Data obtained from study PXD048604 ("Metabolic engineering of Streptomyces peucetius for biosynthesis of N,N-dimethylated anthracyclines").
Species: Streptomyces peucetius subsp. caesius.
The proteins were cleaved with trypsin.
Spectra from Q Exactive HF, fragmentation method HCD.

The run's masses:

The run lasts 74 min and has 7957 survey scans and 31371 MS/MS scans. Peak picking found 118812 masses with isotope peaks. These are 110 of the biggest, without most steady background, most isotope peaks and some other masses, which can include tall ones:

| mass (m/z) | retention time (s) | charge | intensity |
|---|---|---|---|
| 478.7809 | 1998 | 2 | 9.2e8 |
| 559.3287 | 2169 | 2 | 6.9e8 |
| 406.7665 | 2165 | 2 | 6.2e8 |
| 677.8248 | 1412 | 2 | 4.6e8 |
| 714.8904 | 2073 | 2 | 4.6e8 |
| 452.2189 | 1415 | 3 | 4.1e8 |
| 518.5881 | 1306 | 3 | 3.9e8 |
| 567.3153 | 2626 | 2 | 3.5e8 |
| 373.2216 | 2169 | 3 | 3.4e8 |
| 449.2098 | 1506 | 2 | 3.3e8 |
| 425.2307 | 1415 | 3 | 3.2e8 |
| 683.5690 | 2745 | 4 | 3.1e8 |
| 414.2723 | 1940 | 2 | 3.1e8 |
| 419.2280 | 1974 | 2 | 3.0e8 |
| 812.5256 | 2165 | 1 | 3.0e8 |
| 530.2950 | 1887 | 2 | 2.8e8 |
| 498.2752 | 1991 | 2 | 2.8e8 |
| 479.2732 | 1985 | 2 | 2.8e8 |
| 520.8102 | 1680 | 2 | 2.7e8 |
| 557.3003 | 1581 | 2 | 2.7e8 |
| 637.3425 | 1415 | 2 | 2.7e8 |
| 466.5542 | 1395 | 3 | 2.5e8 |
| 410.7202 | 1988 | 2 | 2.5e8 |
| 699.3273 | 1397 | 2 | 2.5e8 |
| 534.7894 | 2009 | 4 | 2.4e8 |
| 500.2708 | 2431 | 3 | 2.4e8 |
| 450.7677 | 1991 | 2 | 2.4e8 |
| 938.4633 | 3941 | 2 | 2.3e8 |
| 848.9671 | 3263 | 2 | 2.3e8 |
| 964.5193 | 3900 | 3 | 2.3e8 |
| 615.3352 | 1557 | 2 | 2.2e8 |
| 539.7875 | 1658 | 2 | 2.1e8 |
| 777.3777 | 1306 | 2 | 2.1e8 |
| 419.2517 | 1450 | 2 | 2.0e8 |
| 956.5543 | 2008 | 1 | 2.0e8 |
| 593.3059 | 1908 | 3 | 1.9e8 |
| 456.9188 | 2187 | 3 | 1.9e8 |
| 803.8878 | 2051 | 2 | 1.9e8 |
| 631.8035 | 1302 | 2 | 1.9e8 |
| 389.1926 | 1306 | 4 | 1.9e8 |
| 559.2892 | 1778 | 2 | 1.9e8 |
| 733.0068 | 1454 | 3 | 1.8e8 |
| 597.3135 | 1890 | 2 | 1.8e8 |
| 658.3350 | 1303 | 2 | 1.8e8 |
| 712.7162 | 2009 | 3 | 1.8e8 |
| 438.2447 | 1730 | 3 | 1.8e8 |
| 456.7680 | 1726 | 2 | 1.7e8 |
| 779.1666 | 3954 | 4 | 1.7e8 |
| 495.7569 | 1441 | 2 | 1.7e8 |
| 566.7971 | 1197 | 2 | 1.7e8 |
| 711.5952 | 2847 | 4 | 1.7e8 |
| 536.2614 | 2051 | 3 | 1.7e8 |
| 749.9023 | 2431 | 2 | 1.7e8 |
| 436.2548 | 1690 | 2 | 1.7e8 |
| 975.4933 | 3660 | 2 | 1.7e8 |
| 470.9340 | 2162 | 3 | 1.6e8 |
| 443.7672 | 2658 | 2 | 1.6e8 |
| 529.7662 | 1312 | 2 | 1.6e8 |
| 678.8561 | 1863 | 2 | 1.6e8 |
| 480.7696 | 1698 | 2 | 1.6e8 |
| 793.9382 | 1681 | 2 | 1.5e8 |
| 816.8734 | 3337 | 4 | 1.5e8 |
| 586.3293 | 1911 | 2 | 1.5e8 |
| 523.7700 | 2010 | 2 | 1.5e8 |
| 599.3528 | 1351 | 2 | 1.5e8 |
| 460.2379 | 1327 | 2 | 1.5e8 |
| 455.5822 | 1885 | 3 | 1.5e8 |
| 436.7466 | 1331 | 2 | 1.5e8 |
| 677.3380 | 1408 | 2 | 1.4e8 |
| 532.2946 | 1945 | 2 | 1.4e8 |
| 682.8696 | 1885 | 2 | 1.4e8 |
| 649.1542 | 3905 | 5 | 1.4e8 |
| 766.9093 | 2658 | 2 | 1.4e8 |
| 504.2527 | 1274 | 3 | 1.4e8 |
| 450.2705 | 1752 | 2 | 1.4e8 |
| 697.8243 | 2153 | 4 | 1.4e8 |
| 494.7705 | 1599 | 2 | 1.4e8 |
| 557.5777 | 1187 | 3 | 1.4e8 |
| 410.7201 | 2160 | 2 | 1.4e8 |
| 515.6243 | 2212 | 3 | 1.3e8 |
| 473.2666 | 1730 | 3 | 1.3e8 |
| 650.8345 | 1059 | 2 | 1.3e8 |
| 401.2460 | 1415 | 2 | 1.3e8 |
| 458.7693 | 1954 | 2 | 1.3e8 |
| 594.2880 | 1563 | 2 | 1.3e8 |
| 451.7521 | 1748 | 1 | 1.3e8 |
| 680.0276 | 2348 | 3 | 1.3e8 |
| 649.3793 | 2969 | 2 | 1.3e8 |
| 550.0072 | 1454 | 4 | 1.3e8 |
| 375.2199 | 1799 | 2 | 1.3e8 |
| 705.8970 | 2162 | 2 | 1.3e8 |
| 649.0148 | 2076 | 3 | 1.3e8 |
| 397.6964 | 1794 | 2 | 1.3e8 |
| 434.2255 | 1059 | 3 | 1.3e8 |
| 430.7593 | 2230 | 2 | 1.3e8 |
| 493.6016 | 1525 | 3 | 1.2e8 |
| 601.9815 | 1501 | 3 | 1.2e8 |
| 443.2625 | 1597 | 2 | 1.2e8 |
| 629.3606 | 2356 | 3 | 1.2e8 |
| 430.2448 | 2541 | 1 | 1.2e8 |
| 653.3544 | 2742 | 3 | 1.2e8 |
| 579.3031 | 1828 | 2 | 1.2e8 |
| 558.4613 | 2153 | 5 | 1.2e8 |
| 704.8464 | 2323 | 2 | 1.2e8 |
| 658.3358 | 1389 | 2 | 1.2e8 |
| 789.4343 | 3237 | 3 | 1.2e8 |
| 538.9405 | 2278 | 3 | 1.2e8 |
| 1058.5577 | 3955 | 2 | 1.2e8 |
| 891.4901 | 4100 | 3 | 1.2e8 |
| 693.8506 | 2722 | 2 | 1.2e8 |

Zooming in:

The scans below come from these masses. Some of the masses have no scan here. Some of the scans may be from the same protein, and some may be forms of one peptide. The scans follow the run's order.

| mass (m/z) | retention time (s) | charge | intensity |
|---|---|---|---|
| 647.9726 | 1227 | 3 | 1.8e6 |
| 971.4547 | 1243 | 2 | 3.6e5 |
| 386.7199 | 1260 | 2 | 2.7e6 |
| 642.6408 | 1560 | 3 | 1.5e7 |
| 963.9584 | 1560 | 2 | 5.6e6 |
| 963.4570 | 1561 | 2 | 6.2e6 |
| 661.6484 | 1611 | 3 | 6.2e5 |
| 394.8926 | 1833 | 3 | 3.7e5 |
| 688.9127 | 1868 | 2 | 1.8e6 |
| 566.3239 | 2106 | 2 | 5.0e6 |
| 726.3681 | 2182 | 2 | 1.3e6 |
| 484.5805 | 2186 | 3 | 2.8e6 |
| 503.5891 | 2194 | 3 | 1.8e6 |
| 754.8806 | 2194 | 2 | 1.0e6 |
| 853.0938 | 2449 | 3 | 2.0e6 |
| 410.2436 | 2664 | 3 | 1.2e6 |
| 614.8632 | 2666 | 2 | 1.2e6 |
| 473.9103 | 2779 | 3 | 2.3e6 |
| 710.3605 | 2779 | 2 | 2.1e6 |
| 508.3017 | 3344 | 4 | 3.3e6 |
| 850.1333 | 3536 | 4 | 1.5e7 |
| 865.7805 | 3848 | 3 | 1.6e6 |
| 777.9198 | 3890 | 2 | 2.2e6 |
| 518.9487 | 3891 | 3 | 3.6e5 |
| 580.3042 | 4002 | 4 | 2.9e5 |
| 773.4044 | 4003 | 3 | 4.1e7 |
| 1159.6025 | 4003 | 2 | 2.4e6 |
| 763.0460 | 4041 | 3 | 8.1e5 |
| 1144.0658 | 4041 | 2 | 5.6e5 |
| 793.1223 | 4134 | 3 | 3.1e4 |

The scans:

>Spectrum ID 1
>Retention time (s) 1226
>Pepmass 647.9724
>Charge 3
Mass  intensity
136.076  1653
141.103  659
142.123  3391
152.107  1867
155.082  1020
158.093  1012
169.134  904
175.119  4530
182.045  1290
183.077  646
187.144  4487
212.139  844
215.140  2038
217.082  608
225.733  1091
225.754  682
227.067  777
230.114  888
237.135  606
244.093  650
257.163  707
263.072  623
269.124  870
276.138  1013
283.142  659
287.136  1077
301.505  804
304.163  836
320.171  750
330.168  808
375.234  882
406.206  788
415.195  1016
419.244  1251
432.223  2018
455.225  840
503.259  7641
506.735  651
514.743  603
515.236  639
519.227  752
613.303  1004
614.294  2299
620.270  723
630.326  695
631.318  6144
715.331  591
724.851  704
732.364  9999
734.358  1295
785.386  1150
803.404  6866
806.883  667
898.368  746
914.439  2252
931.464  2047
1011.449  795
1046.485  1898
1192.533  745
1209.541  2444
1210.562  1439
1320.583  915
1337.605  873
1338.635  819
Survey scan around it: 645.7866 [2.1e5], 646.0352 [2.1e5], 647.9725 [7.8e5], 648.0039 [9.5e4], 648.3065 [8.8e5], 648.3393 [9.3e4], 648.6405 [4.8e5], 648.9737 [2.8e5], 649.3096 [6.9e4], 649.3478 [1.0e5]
Ions assigned:
- y1, 175.119
- y2, 304.163
- y3, 432.223
- y4, 503.259
- y5, 631.318
- y6, 732.364
- y7, 803.404
- y8, 931.464
- y9, 1046.485
- y10, 1209.541
- y11, 1337.605
- y13^2, 806.883
- b2, 215.140
- b3, 330.168
- b8, 1011.449
- y1-NH3, 158.093
- y2-NH3, 287.136
- y3-NH3, 415.195
- y5-H2O, 613.303
- y5-NH3, 614.294
- y7-H2O, 785.386
- y8-NH3, 914.439
- y9-H2O^2, 514.743
- y9-NH3^2, 515.236
- y11-NH3, 1320.583
- y12-NH3^2, 724.851
- b10-H2O, 1192.533
- a2, 187.144
- internal-TD, 217.082
- internal-TQ, 230.114
- internal-DQ, 244.093
- internal-KQ, 257.163
- internal-DM(ox), 263.072
- internal-M(ox)K, 276.138
- internal-DM(ox)KQ, 519.227
- Imm-Y, 136.076
Sequence: LTDM(ox)KQYDQATQAQER
Est. probability: 99%

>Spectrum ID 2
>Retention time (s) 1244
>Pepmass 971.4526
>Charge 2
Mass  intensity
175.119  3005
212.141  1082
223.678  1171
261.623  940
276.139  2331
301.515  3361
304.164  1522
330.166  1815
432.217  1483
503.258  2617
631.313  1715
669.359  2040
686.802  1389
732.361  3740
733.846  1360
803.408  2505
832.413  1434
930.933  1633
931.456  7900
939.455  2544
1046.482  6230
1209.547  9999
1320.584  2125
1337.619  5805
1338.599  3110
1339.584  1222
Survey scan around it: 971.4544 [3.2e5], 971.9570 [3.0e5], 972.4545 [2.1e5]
The same neutral mass as scan 1, at another charge and at about the same time. Recurring here: scan 1's y4, y5, y6, y7, y8, y9, y10 and y11.
Ions assigned:
- y1, 175.119
- y2, 304.164
- y3, 432.217
- y4, 503.258
- y5, 631.313
- y6, 732.361
- y7, 803.408
- y8, 931.456
- y9, 1046.482
- y10, 1209.547
- y11, 1337.619
- b3, 330.166
- y11-NH3, 1320.584
- b6-CH4SO, 669.359
- b7-CH4SO, 832.413
- parent-CH4SO^2, 939.455
- internal-M(ox)K, 276.139
Sequence: LTDM(ox)KQYDQATQAQER
Est. probability: 99%

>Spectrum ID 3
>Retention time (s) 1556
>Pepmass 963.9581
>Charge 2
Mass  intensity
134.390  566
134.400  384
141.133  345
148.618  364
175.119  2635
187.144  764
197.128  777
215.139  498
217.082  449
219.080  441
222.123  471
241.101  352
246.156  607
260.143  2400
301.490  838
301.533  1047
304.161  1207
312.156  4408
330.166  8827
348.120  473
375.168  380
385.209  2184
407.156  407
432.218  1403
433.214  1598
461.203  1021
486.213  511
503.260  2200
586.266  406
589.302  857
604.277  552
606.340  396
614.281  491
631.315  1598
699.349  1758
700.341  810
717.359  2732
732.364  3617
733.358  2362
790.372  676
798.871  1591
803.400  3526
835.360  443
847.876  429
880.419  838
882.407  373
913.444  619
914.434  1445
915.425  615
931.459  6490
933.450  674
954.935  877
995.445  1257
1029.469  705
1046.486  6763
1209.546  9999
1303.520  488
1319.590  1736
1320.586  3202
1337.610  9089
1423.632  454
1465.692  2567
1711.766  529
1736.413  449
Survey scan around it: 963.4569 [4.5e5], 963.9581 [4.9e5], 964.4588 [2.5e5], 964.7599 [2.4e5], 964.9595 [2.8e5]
Ions assigned:
- y1, 175.119
- y2, 304.161
- y3, 432.218
- y4, 503.260
- y5, 631.315
- y6, 732.364
- y7, 803.400
- y8, 931.459
- y9, 1046.486
- y10, 1209.546
- y11, 1337.610
- y12, 1465.692
- y12^2, 733.358
- y13^2, 798.871
- y14, 1711.766
- b2, 215.139
- b3, 330.166
- b4, 461.203
- b5, 589.302
- b6, 717.359
- b7, 880.419
- b8, 995.445
- b12, 1423.632
- y5-NH3, 614.281
- y8-H2O, 913.444
- y8-NH3, 914.434
- y9-NH3, 1029.469
- y11-H2O, 1319.590
- y11-NH3, 1320.586
- y13-NH3^2, 790.372
- y14-NH3^2, 847.876
- b2-H2O, 197.128
- b3-H2O, 312.156
- b6-H2O, 699.349
- b6-NH3, 700.341
- a2, 187.144
- a4, 433.214
- parent-NH3^2, 954.935
- internal-TD, 217.082
- internal-MK, 260.143
- internal-TDM, 348.120
- internal-DMK, 375.168
- internal-QYD, 407.156
Sequence: LTDMKQYDQATQAQER at M+1
Est. probability: 99%

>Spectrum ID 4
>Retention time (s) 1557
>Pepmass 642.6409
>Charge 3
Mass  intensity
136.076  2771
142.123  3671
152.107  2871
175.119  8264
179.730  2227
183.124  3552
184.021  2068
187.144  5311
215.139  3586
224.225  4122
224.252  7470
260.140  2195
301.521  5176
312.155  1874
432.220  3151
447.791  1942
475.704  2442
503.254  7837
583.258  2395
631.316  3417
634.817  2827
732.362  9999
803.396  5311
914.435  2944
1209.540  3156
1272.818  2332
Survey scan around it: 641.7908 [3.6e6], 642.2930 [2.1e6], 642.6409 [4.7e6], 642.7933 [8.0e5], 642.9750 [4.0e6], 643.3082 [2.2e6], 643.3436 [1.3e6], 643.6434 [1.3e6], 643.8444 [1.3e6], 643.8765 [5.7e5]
Relative to scan 2, this peptide measures about 15.99 Da lighter. The peaks in common include that scan's y1, y3, y4, y5, y6, y7 and y10.
Ions assigned:
- y1, 175.119
- y3, 432.220
- y4, 503.254
- y5, 631.316
- y6, 732.362
- y7, 803.396
- y10, 1209.540
- b2, 215.139
- y8-NH3, 914.435
- b3-H2O, 312.155
- a2, 187.144
- internal-MK, 260.140
- Imm-Y, 136.076
Sequence: LTDMKQYDQATQAQER
Est. probability: 99%

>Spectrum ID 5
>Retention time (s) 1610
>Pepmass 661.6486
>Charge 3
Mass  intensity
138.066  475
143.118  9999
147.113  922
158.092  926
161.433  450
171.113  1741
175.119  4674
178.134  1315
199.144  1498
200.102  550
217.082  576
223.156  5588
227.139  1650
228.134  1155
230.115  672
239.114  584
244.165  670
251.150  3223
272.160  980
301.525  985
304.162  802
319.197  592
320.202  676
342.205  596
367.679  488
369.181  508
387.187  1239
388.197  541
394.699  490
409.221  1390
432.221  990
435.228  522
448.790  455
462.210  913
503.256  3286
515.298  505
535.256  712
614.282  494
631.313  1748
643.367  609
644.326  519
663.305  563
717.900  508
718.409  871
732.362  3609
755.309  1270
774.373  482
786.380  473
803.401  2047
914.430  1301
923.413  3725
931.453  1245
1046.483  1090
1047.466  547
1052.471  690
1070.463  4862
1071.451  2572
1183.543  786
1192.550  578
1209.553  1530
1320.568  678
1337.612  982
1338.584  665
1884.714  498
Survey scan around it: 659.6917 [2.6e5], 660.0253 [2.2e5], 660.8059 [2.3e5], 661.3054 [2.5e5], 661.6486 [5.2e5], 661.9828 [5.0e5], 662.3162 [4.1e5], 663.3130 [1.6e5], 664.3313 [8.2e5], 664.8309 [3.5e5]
Relative to scan 4, this peptide measures about 57.02 Da heavier. Shared peaks include scan 4's y1, y3, y4, y5, y6, y7 and y10. Moved by the same mass: scan 4's b2 to 272.160.
Ions assigned:
- y1, 175.119
- y2, 304.162
- y3, 432.221
- y4, 503.256
- y5, 631.313
- y6, 732.362
- y7, 803.401
- y8, 931.453
- y9, 1046.483
- y10, 1209.553
- y11, 1337.612
- b1, 171.113
- b2, 272.160
- b3, 387.187
- b6, 774.373
- b8, 1052.471
- y1-NH3, 158.092
- y5-NH3, 614.282
- y7-NH3, 786.380
- y8-NH3, 914.430
- y11-NH3, 1320.568
- b3-H2O, 369.181
- a1, 143.118
- a2, 244.165
- internal-QA, 200.102
- internal-TD, 217.082
- internal-TQ, 230.115
Sequence: (cam)-LTDMKQYDQATQAQER
Est. probability: 90%

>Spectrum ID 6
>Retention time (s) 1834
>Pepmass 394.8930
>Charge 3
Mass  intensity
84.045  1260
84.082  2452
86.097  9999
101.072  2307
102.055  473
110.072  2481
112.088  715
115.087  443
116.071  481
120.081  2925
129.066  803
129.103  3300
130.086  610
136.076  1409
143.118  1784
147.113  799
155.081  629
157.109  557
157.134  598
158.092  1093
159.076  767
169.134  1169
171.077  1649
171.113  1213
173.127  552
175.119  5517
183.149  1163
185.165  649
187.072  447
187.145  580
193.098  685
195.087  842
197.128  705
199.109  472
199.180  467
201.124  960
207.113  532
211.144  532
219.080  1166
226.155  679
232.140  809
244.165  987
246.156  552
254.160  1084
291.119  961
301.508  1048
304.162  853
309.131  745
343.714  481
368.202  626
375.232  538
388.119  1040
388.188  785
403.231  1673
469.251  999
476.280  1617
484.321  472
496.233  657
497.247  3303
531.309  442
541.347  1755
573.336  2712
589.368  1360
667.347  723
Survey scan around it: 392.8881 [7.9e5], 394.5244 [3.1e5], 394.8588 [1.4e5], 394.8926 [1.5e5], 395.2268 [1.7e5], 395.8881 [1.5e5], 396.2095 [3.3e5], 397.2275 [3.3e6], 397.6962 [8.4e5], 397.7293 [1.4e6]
Ions assigned:
- y1, 175.119
- y2, 304.162
- y3, 403.231
- y5, 573.336
- y6^2, 343.714
- b2, 254.160
- b3, 368.202
- b4, 497.247
- b6, 667.347
- y1-H2O, 157.109
- y1-NH3, 158.092
- a4, 469.251
- Imm-E-H2O, 84.045
- Imm-L/I, 86.097
- Imm-E, 102.055
- Imm-R-NH3, 112.088
Sequence: RPNELGLVER
Est. probability: 99%

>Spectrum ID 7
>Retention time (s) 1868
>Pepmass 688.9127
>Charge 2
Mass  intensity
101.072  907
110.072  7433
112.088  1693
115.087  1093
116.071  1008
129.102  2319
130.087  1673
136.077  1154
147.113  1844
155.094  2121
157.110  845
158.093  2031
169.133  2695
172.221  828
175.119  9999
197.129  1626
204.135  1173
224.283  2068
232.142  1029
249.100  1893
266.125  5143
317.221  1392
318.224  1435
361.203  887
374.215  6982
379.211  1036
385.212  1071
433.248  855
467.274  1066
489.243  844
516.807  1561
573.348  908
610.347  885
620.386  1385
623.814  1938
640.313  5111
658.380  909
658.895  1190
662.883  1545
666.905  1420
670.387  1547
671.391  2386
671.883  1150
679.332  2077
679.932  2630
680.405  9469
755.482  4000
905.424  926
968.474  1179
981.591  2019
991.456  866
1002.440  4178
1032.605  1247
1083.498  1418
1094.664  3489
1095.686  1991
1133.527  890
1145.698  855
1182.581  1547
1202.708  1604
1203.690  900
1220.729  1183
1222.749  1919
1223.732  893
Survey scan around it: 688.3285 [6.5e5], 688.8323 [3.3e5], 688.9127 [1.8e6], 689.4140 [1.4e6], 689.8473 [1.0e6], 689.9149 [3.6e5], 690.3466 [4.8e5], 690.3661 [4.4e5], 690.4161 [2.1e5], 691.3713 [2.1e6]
Ions assigned:
- y1, 175.119
- y2, 232.142
- y7, 755.482
- y11^2, 620.386
- b2, 266.125
- b3, 379.211
- b8^2, 467.274
- b9, 1032.605
- b9^2, 516.807
- b10, 1145.698
- b10^2, 573.348
- b11, 1202.708
- y1-H2O, 157.110
- y1-NH3, 158.093
- y9-NH3, 981.591
- y10-NH3, 1094.664
- y11-NH3, 1222.749
- b2-NH3, 249.100
- b3-H2O, 361.203
- parent-NH3^2, 680.405
- Imm-Q, 101.072
- Imm-H, 110.072
- Imm-R-NH3, 112.088
Sequence: HQISRPTLVLGR
Est. probability: 99%
From: DUF3662 and FHA domain-containing protein (OGH68_18790, A0ABY6I8J5)

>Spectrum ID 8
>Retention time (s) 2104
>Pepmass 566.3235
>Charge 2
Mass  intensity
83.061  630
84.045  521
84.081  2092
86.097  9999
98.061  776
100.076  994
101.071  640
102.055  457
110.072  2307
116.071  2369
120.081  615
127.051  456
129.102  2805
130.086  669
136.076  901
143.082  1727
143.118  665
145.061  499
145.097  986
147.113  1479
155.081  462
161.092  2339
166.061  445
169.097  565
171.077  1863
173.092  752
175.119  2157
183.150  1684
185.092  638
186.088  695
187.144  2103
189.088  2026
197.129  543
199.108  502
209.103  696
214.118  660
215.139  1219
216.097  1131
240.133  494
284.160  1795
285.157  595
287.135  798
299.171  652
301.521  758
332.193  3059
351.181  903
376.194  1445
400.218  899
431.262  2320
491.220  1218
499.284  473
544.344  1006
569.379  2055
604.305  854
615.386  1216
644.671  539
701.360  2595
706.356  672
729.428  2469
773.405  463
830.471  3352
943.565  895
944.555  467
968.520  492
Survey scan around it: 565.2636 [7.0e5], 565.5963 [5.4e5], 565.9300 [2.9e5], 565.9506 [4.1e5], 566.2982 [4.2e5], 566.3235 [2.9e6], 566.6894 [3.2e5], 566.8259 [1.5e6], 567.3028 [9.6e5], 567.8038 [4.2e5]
Ions assigned:
- y1, 147.113
- y3, 332.193
- y4, 431.262
- y5, 544.344
- y6, 615.386
- y7, 729.428
- y8, 830.471
- y9, 943.565
- b2, 189.088
- y1-H2O, 129.102
- y1-NH3, 130.086
- b2-H2O, 171.077
- b3-H2O, 284.160
- a2, 161.092
- internal-NA, 186.088
- internal-TL-CO, 187.144
- internal-TL-H2O, 197.129
- internal-TL, 215.139
- internal-TN, 216.097
- internal-VGQ, 285.157
- internal-TNA, 287.135
- internal-NAL, 299.171
- internal-LTNA, 400.218
- Imm-Q-NH3, 84.045
- Imm-K-NH3, 84.081
- Imm-L/I, 86.097
- Imm-Q, 101.071
Sequence: STLTNALVGQK
Est. probability: 99%
From: GTPase Era (era, A0ABY6I551)

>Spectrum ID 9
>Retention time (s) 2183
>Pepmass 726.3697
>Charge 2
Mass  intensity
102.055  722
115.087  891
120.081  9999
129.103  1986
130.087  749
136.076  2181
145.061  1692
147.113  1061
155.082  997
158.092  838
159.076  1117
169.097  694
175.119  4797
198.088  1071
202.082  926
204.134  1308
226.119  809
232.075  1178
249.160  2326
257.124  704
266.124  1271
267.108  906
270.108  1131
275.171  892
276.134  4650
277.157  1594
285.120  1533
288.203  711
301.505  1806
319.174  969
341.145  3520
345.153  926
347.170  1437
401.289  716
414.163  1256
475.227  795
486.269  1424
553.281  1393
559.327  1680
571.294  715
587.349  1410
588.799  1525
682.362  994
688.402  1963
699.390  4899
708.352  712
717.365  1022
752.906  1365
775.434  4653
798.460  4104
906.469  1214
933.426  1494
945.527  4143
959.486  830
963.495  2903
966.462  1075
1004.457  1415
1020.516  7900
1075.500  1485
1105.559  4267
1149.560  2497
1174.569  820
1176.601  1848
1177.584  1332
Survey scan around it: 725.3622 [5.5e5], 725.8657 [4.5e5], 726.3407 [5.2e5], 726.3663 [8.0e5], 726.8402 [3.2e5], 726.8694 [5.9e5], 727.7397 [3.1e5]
Ions assigned:
- y1, 147.113
- y2, 204.134
- y3, 275.171
- y5, 486.269
- y7, 699.390
- y8, 798.460
- y9, 945.527
- y10, 1105.559
- y10^2, 553.281
- y11, 1176.601
- y11^2, 588.799
- b3, 276.134
- b4, 347.170
- b9, 966.462
- y1-H2O, 129.103
- y1-NH3, 130.087
- y7-NH3, 682.362
- b9-NH3^2, 475.227
- a4, 319.174
- parent-H2O^2, 717.365
- Imm-F, 120.081
Sequence: AGFAC(cam)FVGRPNAGK
Est. probability: 99%
From: GTPase Era (era, A0ABY6I551)
Probable co-eluting peptide: SGGTEGGMSTGELLR [z=2] - b2 145.061, y1 175.119, b3 202.082, y2 288.203, y3 401.289, y5 587.349, y6 688.402, y7 775.434, y8 906.469, y9 963.495, y10 1020.516, y11 1149.560

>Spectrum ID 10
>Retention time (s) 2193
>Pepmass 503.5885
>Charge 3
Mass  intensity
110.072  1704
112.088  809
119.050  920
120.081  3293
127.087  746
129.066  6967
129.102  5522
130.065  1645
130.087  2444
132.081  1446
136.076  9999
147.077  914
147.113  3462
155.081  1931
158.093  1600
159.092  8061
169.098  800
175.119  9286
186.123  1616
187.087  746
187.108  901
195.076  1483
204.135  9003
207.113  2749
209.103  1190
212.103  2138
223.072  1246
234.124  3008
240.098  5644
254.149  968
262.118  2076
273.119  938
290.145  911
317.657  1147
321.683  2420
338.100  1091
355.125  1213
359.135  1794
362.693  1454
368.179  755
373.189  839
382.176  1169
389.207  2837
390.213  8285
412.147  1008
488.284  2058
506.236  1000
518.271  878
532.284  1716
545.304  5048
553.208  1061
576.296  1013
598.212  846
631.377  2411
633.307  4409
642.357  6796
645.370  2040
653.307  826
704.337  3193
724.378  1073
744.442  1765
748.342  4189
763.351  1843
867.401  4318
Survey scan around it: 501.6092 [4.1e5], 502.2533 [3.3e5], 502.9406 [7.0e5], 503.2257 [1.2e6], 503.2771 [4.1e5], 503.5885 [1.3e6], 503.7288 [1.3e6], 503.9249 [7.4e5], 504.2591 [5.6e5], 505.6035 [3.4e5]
Ions assigned:
- y1, 175.119
- y2, 290.145
- y4, 488.284
- y5, 545.304
- y6, 642.357
- y6^2, 321.683
- b4, 506.236
- b5, 653.307
- b7, 867.401
- y1-NH3, 158.093
- y2-NH3, 273.119
- b6-NH3^2, 368.179
- a2, 207.113
- internal-PGV, 254.149
- internal-DRFV, 518.271
- Imm-R-NH3, 112.088
- Imm-F, 120.081
- Imm-Y, 136.076
Sequence: YADRFVDPGVVDR
Est. probability: 99%

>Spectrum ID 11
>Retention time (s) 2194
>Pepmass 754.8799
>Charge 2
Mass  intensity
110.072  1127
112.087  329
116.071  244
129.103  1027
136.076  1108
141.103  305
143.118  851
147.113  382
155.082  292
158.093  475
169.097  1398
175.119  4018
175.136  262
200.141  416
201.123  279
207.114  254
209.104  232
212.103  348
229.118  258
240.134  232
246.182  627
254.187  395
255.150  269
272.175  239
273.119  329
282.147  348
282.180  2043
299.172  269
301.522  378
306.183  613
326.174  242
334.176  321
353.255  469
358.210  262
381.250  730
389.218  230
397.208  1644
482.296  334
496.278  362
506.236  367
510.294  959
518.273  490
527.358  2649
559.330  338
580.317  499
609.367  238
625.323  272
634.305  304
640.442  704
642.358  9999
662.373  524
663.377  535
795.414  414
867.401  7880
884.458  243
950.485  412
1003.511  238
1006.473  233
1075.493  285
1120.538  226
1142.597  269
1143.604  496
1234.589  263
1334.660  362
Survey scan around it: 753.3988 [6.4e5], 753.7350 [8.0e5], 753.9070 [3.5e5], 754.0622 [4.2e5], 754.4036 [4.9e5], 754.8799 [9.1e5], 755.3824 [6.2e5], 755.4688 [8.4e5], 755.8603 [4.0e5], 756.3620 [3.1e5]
Same neutral mass as scan 10, at another charge and at about the same time. Shared peaks include scan 10's b4, b7, y1 and y6.
Ions assigned:
- y1, 175.119
- y3, 389.218
- y6, 642.358
- y9, 1003.511
- y10^2, 580.317
- b4, 506.236
- b7, 867.401
- b10, 1120.538
- b12, 1334.660
- y1-NH3, 158.093
- y2-NH3, 273.119
- y6-NH3, 625.323
- y10-NH3, 1142.597
- a2, 207.114
- internal-PG, 155.082
- internal-DRFV, 518.273
- Imm-R-NH3, 112.087
- Imm-Y, 136.076
Sequence: YADRFVDPGVVDR
Est. probability: 90%

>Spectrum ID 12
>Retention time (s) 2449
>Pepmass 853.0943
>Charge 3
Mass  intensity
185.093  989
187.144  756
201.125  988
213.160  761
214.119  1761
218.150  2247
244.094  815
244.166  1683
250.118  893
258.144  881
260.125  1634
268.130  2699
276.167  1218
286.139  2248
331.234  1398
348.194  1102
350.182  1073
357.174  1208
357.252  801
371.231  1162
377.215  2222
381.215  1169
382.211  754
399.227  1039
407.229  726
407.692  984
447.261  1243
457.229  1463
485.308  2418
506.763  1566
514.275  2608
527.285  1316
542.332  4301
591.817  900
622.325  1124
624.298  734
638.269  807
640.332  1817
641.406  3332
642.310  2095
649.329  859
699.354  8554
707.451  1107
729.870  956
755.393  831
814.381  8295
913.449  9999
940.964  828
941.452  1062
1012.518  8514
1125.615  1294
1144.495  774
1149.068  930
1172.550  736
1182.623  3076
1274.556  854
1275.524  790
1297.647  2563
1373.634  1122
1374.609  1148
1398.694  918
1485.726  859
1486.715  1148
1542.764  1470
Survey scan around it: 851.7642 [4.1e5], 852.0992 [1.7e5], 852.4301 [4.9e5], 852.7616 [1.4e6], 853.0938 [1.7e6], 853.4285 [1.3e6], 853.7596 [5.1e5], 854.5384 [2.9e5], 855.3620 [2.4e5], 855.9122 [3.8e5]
Ions assigned:
- y2, 276.167
- y3, 377.215
- y4, 514.275
- y6, 699.354
- y6^2, 350.182
- y7, 814.381
- y7^2, 407.692
- y8, 913.449
- y8^2, 457.229
- y9, 1012.518
- y9^2, 506.763
- y11, 1182.623
- y11^2, 591.817
- y12, 1297.647
- y12^2, 649.329
- y13, 1398.694
- y14, 1485.726
- y15, 1542.764
- y22^2, 1149.068
- b3, 260.125
- b4, 357.174
- y18-H2O^2, 940.964
- y18-NH3^2, 941.452
- b7-H2O, 640.332
- internal-PS, 185.093
- internal-IV, 213.160
- internal-QD, 244.094
- internal-LGS, 258.144
- internal-TPS-H2O, 268.130
- internal-TPS, 286.139
- internal-PSTI, 399.227
- internal-PSTIQ, 527.285
- internal-PSTIQD, 642.310
Sequence: TGTPSTIQDLGSTN(deam)GIVVDGQHTTR at M+1
Est. probability: 90%
From: DUF3662 and FHA domain-containing protein (OGH68_18790, A0ABY6I8J5)

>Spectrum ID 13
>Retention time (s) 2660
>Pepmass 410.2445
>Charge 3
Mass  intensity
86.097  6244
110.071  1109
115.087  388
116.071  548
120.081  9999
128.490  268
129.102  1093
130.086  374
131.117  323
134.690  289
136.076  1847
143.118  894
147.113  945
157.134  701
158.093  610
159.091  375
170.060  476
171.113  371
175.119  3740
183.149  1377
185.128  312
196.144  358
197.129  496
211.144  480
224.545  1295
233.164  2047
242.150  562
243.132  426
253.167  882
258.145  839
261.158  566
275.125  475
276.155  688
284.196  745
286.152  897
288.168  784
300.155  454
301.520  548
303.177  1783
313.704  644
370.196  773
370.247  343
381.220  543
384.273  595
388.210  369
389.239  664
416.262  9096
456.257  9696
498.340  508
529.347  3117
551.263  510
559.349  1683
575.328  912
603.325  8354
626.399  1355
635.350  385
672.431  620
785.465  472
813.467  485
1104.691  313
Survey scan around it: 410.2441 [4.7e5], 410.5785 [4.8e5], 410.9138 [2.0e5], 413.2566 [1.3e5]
Ions assigned:
- y1, 175.119
- y2, 303.177
- y3, 416.262
- y4, 529.347
- y5, 626.399
- y5^2, 313.704
- b4, 456.257
- b5, 603.325
- b7, 813.467
- y1-NH3, 158.093
- y2-NH3, 286.152
- b2-NH3, 253.167
- a5, 575.328
- a7, 785.465
- internal-PI-CO, 183.149
- internal-PI, 211.144
- internal-LQ, 242.150
- Imm-L/I, 86.097
- Imm-F, 120.081
Sequence: IRADFPILQR
Est. probability: 99%

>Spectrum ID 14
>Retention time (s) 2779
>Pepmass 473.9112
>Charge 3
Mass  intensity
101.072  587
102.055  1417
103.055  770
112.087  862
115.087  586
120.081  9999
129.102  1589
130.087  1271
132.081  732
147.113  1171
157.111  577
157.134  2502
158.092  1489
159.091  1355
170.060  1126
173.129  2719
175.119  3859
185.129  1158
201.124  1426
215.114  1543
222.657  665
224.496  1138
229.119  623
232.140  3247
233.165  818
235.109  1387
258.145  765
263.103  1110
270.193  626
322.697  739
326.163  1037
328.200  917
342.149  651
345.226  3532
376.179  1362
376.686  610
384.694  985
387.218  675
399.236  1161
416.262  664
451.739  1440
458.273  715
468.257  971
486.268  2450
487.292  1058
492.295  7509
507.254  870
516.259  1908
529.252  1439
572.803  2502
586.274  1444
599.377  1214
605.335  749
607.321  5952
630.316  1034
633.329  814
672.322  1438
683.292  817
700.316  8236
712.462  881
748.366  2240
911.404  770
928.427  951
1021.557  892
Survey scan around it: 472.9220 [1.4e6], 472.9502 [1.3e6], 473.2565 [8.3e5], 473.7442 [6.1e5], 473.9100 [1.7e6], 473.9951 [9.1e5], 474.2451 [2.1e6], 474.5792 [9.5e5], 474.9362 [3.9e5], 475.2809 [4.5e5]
Ions assigned:
- y1, 175.119
- y2, 232.140
- y3, 345.226
- y4, 492.295
- y5, 607.321
- b4, 529.252
- b5, 586.274
- b6, 700.316
- b8, 928.427
- y1-NH3, 158.092
- y2-NH3, 215.114
- y3-NH3, 328.200
- b2-NH3, 326.163
- b6-NH3, 683.292
- b6-NH3^2, 342.149
- b8-NH3, 911.404
- a6, 672.322
- internal-ID-CO, 201.124
- internal-ID, 229.119
- internal-DF-CO, 235.109
- internal-DF, 263.103
- Imm-R-NH3, 112.087
- Imm-F, 120.081
- Imm-W, 159.091
Sequence: WRADGNIDFLGR
Est. probability: 99%

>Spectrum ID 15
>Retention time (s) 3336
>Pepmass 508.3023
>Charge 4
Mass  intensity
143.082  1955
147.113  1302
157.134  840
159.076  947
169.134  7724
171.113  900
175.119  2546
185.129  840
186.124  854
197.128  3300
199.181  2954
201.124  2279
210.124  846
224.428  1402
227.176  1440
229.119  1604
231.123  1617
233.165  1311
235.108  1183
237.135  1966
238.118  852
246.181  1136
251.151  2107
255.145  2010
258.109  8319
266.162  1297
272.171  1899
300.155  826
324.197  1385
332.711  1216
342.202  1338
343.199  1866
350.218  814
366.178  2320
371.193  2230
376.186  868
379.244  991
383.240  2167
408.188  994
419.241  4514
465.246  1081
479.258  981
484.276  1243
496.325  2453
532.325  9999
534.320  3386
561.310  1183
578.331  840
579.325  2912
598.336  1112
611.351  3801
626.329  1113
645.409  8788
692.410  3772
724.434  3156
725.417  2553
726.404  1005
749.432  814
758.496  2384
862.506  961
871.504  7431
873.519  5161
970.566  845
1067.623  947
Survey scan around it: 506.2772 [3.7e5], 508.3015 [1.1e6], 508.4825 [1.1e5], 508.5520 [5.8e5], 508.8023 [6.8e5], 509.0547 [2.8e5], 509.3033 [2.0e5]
Ions assigned:
- y1, 147.113
- y2, 246.181
- y3, 383.240
- y4, 496.325
- y5, 611.351
- y6, 724.434
- y7, 871.504
- y8, 970.566
- y8^3, 324.197
- y9, 1067.623
- y9^2, 534.320
- b2, 266.162
- b3, 379.244
- b5, 579.325
- b6, 692.410
- b8, 862.506
- b5-H2O, 561.310
- internal-LDL, 342.202
- internal-LHV, 350.218
- internal-DLH, 366.178
- internal-FLD, 376.186
- internal-DLHV, 465.246
- internal-LDLH, 479.258
Sequence: KHIEALLGTPVFLDLHVK
Est. probability: 99%
From: GTPase Era (era, A0ABY6I551)

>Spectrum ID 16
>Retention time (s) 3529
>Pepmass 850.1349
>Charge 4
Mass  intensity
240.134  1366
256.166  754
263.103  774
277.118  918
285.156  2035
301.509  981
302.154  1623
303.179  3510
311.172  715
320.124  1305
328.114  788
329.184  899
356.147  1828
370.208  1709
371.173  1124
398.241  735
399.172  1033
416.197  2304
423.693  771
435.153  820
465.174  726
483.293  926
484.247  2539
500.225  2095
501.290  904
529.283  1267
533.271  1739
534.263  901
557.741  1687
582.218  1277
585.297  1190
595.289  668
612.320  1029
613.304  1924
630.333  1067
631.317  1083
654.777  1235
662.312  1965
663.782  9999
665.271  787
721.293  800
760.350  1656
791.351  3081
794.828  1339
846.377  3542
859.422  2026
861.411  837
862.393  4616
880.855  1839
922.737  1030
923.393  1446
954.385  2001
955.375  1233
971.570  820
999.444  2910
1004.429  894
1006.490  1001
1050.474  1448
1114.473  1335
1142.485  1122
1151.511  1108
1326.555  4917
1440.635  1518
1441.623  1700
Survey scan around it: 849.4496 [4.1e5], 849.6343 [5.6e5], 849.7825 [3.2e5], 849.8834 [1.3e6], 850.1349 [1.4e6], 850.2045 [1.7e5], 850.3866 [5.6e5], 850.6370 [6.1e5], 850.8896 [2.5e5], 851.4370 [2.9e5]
Ions assigned: -
Sequence: unidentified

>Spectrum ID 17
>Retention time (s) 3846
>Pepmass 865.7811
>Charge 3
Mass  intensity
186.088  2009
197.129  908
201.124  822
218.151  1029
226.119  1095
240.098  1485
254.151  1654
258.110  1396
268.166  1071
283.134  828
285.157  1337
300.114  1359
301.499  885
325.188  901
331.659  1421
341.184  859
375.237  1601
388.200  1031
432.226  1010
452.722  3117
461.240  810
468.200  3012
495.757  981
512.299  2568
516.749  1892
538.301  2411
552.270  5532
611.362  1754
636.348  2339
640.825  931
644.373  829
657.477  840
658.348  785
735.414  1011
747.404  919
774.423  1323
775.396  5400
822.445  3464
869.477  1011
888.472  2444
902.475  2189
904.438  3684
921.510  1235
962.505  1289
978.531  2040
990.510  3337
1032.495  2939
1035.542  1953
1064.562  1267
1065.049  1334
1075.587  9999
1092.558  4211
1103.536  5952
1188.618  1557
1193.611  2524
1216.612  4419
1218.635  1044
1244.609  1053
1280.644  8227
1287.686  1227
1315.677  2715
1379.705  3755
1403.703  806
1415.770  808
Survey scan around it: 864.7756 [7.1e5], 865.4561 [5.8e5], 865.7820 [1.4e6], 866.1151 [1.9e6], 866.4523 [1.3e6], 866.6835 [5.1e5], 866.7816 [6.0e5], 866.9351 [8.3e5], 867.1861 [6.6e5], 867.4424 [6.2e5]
Ions assigned:
- y3, 375.237
- y4, 512.299
- y5, 611.362
- y6, 774.423
- y7, 888.472
- y8, 1035.542
- y9, 1092.558
- y10, 1193.611
- y11, 1280.644
- y11^2, 640.825
- y12, 1379.705
- y19^2, 1064.562
- b2, 300.114
- b4, 468.200
- b5^2, 283.134
- b6^2, 331.659
- b7, 775.396
- b7^2, 388.200
- b8, 904.438
- b8^2, 452.722
- b9, 1032.495
- b9^2, 516.749
- b10, 1103.536
- b10^2, 552.270
- b11, 1216.612
- b12, 1315.677
- b12^2, 658.348
- a7, 747.404
- a11, 1188.618
- a12, 1287.686
- internal-TV, 201.124
- internal-EQ-H2O, 240.098
- internal-EQ, 258.110
Sequence: C(pyrocam)RPAPPLEQALVSTGFNYVHTVR
Est. probability: 75%
From: Inositol-1-monophosphatase (OGH68_27970, A0ABY6ID34), if the peptide is right

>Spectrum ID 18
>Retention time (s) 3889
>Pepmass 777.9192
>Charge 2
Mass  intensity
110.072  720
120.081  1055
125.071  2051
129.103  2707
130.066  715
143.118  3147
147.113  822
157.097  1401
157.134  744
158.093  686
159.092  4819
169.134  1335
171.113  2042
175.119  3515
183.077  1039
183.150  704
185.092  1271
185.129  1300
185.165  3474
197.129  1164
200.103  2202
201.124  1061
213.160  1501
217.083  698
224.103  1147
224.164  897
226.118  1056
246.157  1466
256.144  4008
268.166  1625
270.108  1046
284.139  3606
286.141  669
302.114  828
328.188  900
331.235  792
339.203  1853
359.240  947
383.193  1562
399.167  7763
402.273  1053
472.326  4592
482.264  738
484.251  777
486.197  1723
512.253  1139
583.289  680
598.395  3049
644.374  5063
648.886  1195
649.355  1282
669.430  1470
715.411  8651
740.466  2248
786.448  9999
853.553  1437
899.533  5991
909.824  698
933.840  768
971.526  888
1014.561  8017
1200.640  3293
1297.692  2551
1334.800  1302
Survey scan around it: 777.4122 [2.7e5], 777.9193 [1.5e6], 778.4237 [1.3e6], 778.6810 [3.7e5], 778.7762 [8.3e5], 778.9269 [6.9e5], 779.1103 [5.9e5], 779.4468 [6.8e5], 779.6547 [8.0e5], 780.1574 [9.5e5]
Ions assigned:
- y1, 175.119
- y2, 246.157
- y3, 359.240
- y4, 472.326
- y6, 644.374
- y7, 715.411
- y8, 786.448
- y9, 899.533
- y10, 1014.561
- y11, 1200.640
- y12, 1297.692
- y12^2, 649.355
- b2, 171.113
- y1-NH3, 158.093
- a2, 143.118
- internal-SP-CO, 157.097
- internal-LA-CO, 157.134
- internal-SP, 185.092
- internal-LA, 185.129
- internal-AAG, 200.103
- internal-LS, 201.124
- internal-PW-CO, 256.144
- internal-PW, 284.139
- internal-GDL, 286.141
- internal-WD, 302.114
- internal-PWD, 399.167
- internal-SPWD, 486.197
- internal-PWDL, 512.253
- internal-PWDLA, 583.289
- Imm-W, 159.092
Sequence: GLSPWDLAAGDLIAR
Est. probability: 99%
From: Inositol-1-monophosphatase (OGH68_27970, A0ABY6ID34)

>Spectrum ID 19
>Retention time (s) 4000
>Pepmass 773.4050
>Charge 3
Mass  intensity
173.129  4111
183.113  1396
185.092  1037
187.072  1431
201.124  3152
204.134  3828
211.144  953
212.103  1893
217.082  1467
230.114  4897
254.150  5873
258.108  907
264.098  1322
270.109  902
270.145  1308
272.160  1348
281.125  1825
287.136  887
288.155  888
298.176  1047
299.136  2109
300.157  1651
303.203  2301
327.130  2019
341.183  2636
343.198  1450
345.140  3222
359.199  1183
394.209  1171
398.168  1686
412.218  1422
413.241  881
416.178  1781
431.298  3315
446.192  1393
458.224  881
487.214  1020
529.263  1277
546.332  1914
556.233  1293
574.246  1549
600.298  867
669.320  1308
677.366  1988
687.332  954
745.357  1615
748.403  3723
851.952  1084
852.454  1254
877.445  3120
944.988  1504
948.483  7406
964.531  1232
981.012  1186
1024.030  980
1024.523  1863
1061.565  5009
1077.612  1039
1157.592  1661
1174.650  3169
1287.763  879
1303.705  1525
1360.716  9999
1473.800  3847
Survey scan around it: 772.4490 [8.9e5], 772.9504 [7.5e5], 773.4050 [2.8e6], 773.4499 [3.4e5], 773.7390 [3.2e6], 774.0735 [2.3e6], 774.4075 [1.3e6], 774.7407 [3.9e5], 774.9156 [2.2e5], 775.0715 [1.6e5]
Ions assigned:
- y2, 204.134
- y3, 303.203
- y4, 431.298
- y6, 677.366
- y7, 748.403
- y8, 877.445
- y9, 948.483
- y10, 1061.565
- y11, 1174.650
- y12, 1303.705
- y13, 1360.716
- y14, 1473.800
- y16^2, 851.952
- y18^2, 944.988
- y20^2, 1024.030
- b3, 272.160
- b3-H2O, 254.150
- b4-H2O, 341.183
- b5-H2O, 412.218
- internal-SI-CO, 173.129
- internal-SI-H2O, 183.113
- internal-AD, 187.072
- internal-SI, 201.124
- internal-TQ-H2O, 212.103
- internal-DT, 217.082
- internal-TQ, 230.114
- internal-AAD, 258.108
- internal-SIS-H2O, 270.145
- internal-SIS, 288.155
- internal-IGE, 300.157
- internal-DTQ-H2O, 327.130
- internal-TQI, 343.198
- internal-DTQ, 345.140
- internal-IGEL, 413.241
- internal-ADTQ, 416.178
- internal-DTQI, 458.224
- y16^2 isotope, 852.454
- y20^2 isotope, 1024.523
Sequence: ASISAADTQIGELIAEAMDKVGK
Est. probability: 99%

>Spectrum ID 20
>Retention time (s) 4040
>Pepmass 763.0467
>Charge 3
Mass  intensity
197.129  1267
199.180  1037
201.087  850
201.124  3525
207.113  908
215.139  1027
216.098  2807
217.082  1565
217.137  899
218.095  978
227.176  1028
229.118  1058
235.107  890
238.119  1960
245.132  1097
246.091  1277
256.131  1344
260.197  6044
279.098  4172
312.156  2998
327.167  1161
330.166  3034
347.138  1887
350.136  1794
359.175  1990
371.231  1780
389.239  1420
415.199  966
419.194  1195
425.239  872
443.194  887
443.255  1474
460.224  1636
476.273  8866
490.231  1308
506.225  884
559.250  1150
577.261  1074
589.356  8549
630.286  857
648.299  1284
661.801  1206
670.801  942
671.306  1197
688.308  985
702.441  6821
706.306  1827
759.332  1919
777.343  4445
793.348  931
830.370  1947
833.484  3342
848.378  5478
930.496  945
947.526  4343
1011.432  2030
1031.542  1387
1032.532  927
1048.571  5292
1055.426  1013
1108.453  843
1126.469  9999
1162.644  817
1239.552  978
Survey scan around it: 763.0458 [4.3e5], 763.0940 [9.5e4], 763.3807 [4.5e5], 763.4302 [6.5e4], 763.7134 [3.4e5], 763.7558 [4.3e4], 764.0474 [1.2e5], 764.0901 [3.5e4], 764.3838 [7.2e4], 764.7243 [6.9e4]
Ions assigned:
- y2, 260.197
- y3, 389.239
- y4, 476.273
- y5, 589.356
- y6, 702.441
- y7, 833.484
- y8, 947.526
- y9, 1048.571
- b4, 327.167
- b5, 490.231
- b6, 577.261
- b7, 648.299
- b8, 777.343
- b9, 848.378
- b11, 1126.469
- b12, 1239.552
- y3-H2O, 371.231
- y8-NH3, 930.496
- y9-NH3, 1031.542
- b6-H2O, 559.250
- b7-H2O, 630.286
- b8-H2O, 759.332
- b9-H2O, 830.370
- b11-H2O, 1108.453
- internal-IT-H2O, 197.129
- internal-II-CO, 199.180
- internal-AE, 201.087
- internal-IS, 201.124
- internal-AY-CO, 207.113
- internal-IT, 215.139
- internal-TN, 216.098
- internal-SE, 217.082
- internal-MI-CO, 217.137
- internal-NM-CO, 218.095
- internal-II, 227.176
- internal-DI, 229.118
- internal-AY, 235.107
- internal-PGT-H2O, 238.119
- internal-MI, 245.132
- internal-NM, 246.091
- internal-PGT, 256.131
- internal-YD, 279.098
- internal-DIT-H2O, 312.156
- internal-DIT, 330.166
- internal-TNM, 347.138
- internal-AYD, 350.136
- internal-NMI, 359.175
- internal-PGTY, 419.194
- internal-ITNM, 460.224
- internal-PGTYS, 506.225
Sequence: APGTYSAEAYDITNMIISEIK
Est. probability: 95%

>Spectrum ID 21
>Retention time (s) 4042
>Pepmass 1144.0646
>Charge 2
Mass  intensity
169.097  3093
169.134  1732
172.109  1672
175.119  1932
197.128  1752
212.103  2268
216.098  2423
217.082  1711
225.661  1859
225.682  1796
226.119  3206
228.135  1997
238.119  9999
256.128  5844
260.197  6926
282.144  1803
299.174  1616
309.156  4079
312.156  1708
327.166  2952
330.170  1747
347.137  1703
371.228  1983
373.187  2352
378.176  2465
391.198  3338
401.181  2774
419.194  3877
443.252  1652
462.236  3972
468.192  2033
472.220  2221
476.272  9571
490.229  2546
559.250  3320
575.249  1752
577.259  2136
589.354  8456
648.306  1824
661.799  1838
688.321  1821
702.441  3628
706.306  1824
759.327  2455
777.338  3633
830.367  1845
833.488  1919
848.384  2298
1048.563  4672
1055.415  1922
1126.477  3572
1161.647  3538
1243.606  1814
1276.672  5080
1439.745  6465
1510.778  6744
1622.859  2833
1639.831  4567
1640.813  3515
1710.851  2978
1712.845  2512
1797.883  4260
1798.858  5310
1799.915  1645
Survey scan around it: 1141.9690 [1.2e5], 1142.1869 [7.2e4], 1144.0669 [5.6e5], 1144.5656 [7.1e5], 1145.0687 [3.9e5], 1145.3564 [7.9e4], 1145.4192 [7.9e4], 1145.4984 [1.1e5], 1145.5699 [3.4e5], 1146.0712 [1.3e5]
Same neutral mass as scan 20, at another charge and at about the same time. The peaks in common include that scan's b9, b11, y2, y4, y5, y6, y7 and y9.
Ions assigned:
- y2, 260.197
- y4, 476.272
- y5, 589.354
- y6, 702.441
- y7, 833.488
- y9, 1048.563
- y10, 1161.647
- y11, 1276.672
- y12, 1439.745
- y13, 1510.778
- y14, 1639.831
- y15, 1710.851
- y16, 1797.883
- b2, 169.097
- b3, 226.119
- b4, 327.166
- b5, 490.229
- b6, 577.259
- b7, 648.306
- b8, 777.338
- b9, 848.384
- b11, 1126.477
- y3-H2O, 371.228
- b4-H2O, 309.156
- b5-H2O, 472.220
- b6-H2O, 559.250
- b8-H2O, 759.327
- b9-H2O, 830.367
- a4, 299.174
- a5, 462.236
- internal-TN, 216.098
- internal-SE, 217.082
- internal-PGT-H2O, 238.119
- internal-PGT, 256.128
- internal-TNM, 347.137
- internal-PGTY, 419.194
- internal-IISE, 443.252
Sequence: APGTYSAEAYDITNMIISEIK
Est. probability: 99%

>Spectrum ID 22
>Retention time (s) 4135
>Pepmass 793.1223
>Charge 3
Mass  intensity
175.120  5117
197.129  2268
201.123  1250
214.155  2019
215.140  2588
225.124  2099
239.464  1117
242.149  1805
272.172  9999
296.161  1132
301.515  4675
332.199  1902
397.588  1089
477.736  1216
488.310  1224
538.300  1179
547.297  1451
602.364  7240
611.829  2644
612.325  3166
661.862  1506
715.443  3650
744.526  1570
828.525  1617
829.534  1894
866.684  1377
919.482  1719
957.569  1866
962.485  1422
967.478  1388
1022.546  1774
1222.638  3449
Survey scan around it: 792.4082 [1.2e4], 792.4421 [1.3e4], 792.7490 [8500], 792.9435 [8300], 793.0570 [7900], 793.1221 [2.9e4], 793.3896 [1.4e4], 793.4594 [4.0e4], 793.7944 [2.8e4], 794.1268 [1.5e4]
Ions assigned:
- y1, 175.120
- y6, 602.364
- y7, 715.443
- y8, 828.525
- y9, 957.569
- b10^2, 547.297
- b11, 1222.638
- b11^2, 611.829
- b10-H2O^2, 538.300
- b11^2 isotope, 612.325
Sequence: ATQRPDPLTLEVVELIGTVVAR
Est. probability: 90%

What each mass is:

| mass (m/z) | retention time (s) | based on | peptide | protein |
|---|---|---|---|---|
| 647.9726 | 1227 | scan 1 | LTDM(ox)KQYDQATQAQER | - |
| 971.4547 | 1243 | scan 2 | LTDM(ox)KQYDQATQAQER | - |
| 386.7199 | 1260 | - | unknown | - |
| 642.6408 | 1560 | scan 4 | LTDMKQYDQATQAQER | - |
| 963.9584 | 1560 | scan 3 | LTDMKQYDQATQAQER at M+1 | - |
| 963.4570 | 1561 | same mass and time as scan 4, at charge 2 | LTDMKQYDQATQAQER | - |
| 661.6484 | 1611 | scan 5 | (cam)-LTDMKQYDQATQAQER | - |
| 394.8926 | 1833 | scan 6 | RPNELGLVER | - |
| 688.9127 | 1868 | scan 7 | HQISRPTLVLGR | DUF3662 and FHA domain-containing protein (A0ABY6I8J5) |
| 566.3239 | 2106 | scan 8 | STLTNALVGQK | era |
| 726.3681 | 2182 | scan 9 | AGFAC(cam)FVGRPNAGK | era |
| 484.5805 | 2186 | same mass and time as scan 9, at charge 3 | AGFAC(cam)FVGRPNAGK | era |
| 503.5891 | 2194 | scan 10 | YADRFVDPGVVDR | - |
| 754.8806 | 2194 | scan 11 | YADRFVDPGVVDR | - |
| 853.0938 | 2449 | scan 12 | TGTPSTIQDLGSTN(deam)GIVVDGQHTTR at M+1 | DUF3662 and FHA domain-containing protein (A0ABY6I8J5) |
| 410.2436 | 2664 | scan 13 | IRADFPILQR | - |
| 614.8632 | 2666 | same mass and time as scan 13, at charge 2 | IRADFPILQR | - |
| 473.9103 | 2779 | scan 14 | WRADGNIDFLGR | - |
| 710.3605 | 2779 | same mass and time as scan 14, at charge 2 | WRADGNIDFLGR | - |
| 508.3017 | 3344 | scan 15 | KHIEALLGTPVFLDLHVK | era |
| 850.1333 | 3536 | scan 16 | unknown | - |
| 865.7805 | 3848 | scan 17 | C(pyrocam)RPAPPLEQALVSTGFNYVHTVR (uncertain) | Inositol-1-monophosphatase (A0ABY6ID34), if the peptide is right |
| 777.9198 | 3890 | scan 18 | GLSPWDLAAGDLIAR | Inositol-1-monophosphatase (A0ABY6ID34) |
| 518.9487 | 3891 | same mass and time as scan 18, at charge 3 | GLSPWDLAAGDLIAR | Inositol-1-monophosphatase (A0ABY6ID34) |
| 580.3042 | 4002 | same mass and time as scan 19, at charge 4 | ASISAADTQIGELIAEAMDKVGK | - |
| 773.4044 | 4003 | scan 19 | ASISAADTQIGELIAEAMDKVGK | - |
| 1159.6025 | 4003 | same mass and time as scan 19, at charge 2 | ASISAADTQIGELIAEAMDKVGK | - |
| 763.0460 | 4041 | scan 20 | APGTYSAEAYDITNMIISEIK | - |
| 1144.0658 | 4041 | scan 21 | APGTYSAEAYDITNMIISEIK | - |
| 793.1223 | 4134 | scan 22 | ATQRPDPLTLEVVELIGTVVAR | - |

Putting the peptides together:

- Scans 7 and 12: 2 peptides of DUF3662 and FHA domain-containing protein (OGH68_18790, A0ABY6I8J5). These scans cover residues 209-220 and 242-266 of its 289 residues.
- Scans 8, 9 and 15: 3 peptides of GTPase Era (era, A0ABY6I551). These scans cover residues 14-38 and 279-296 of its 313 residues.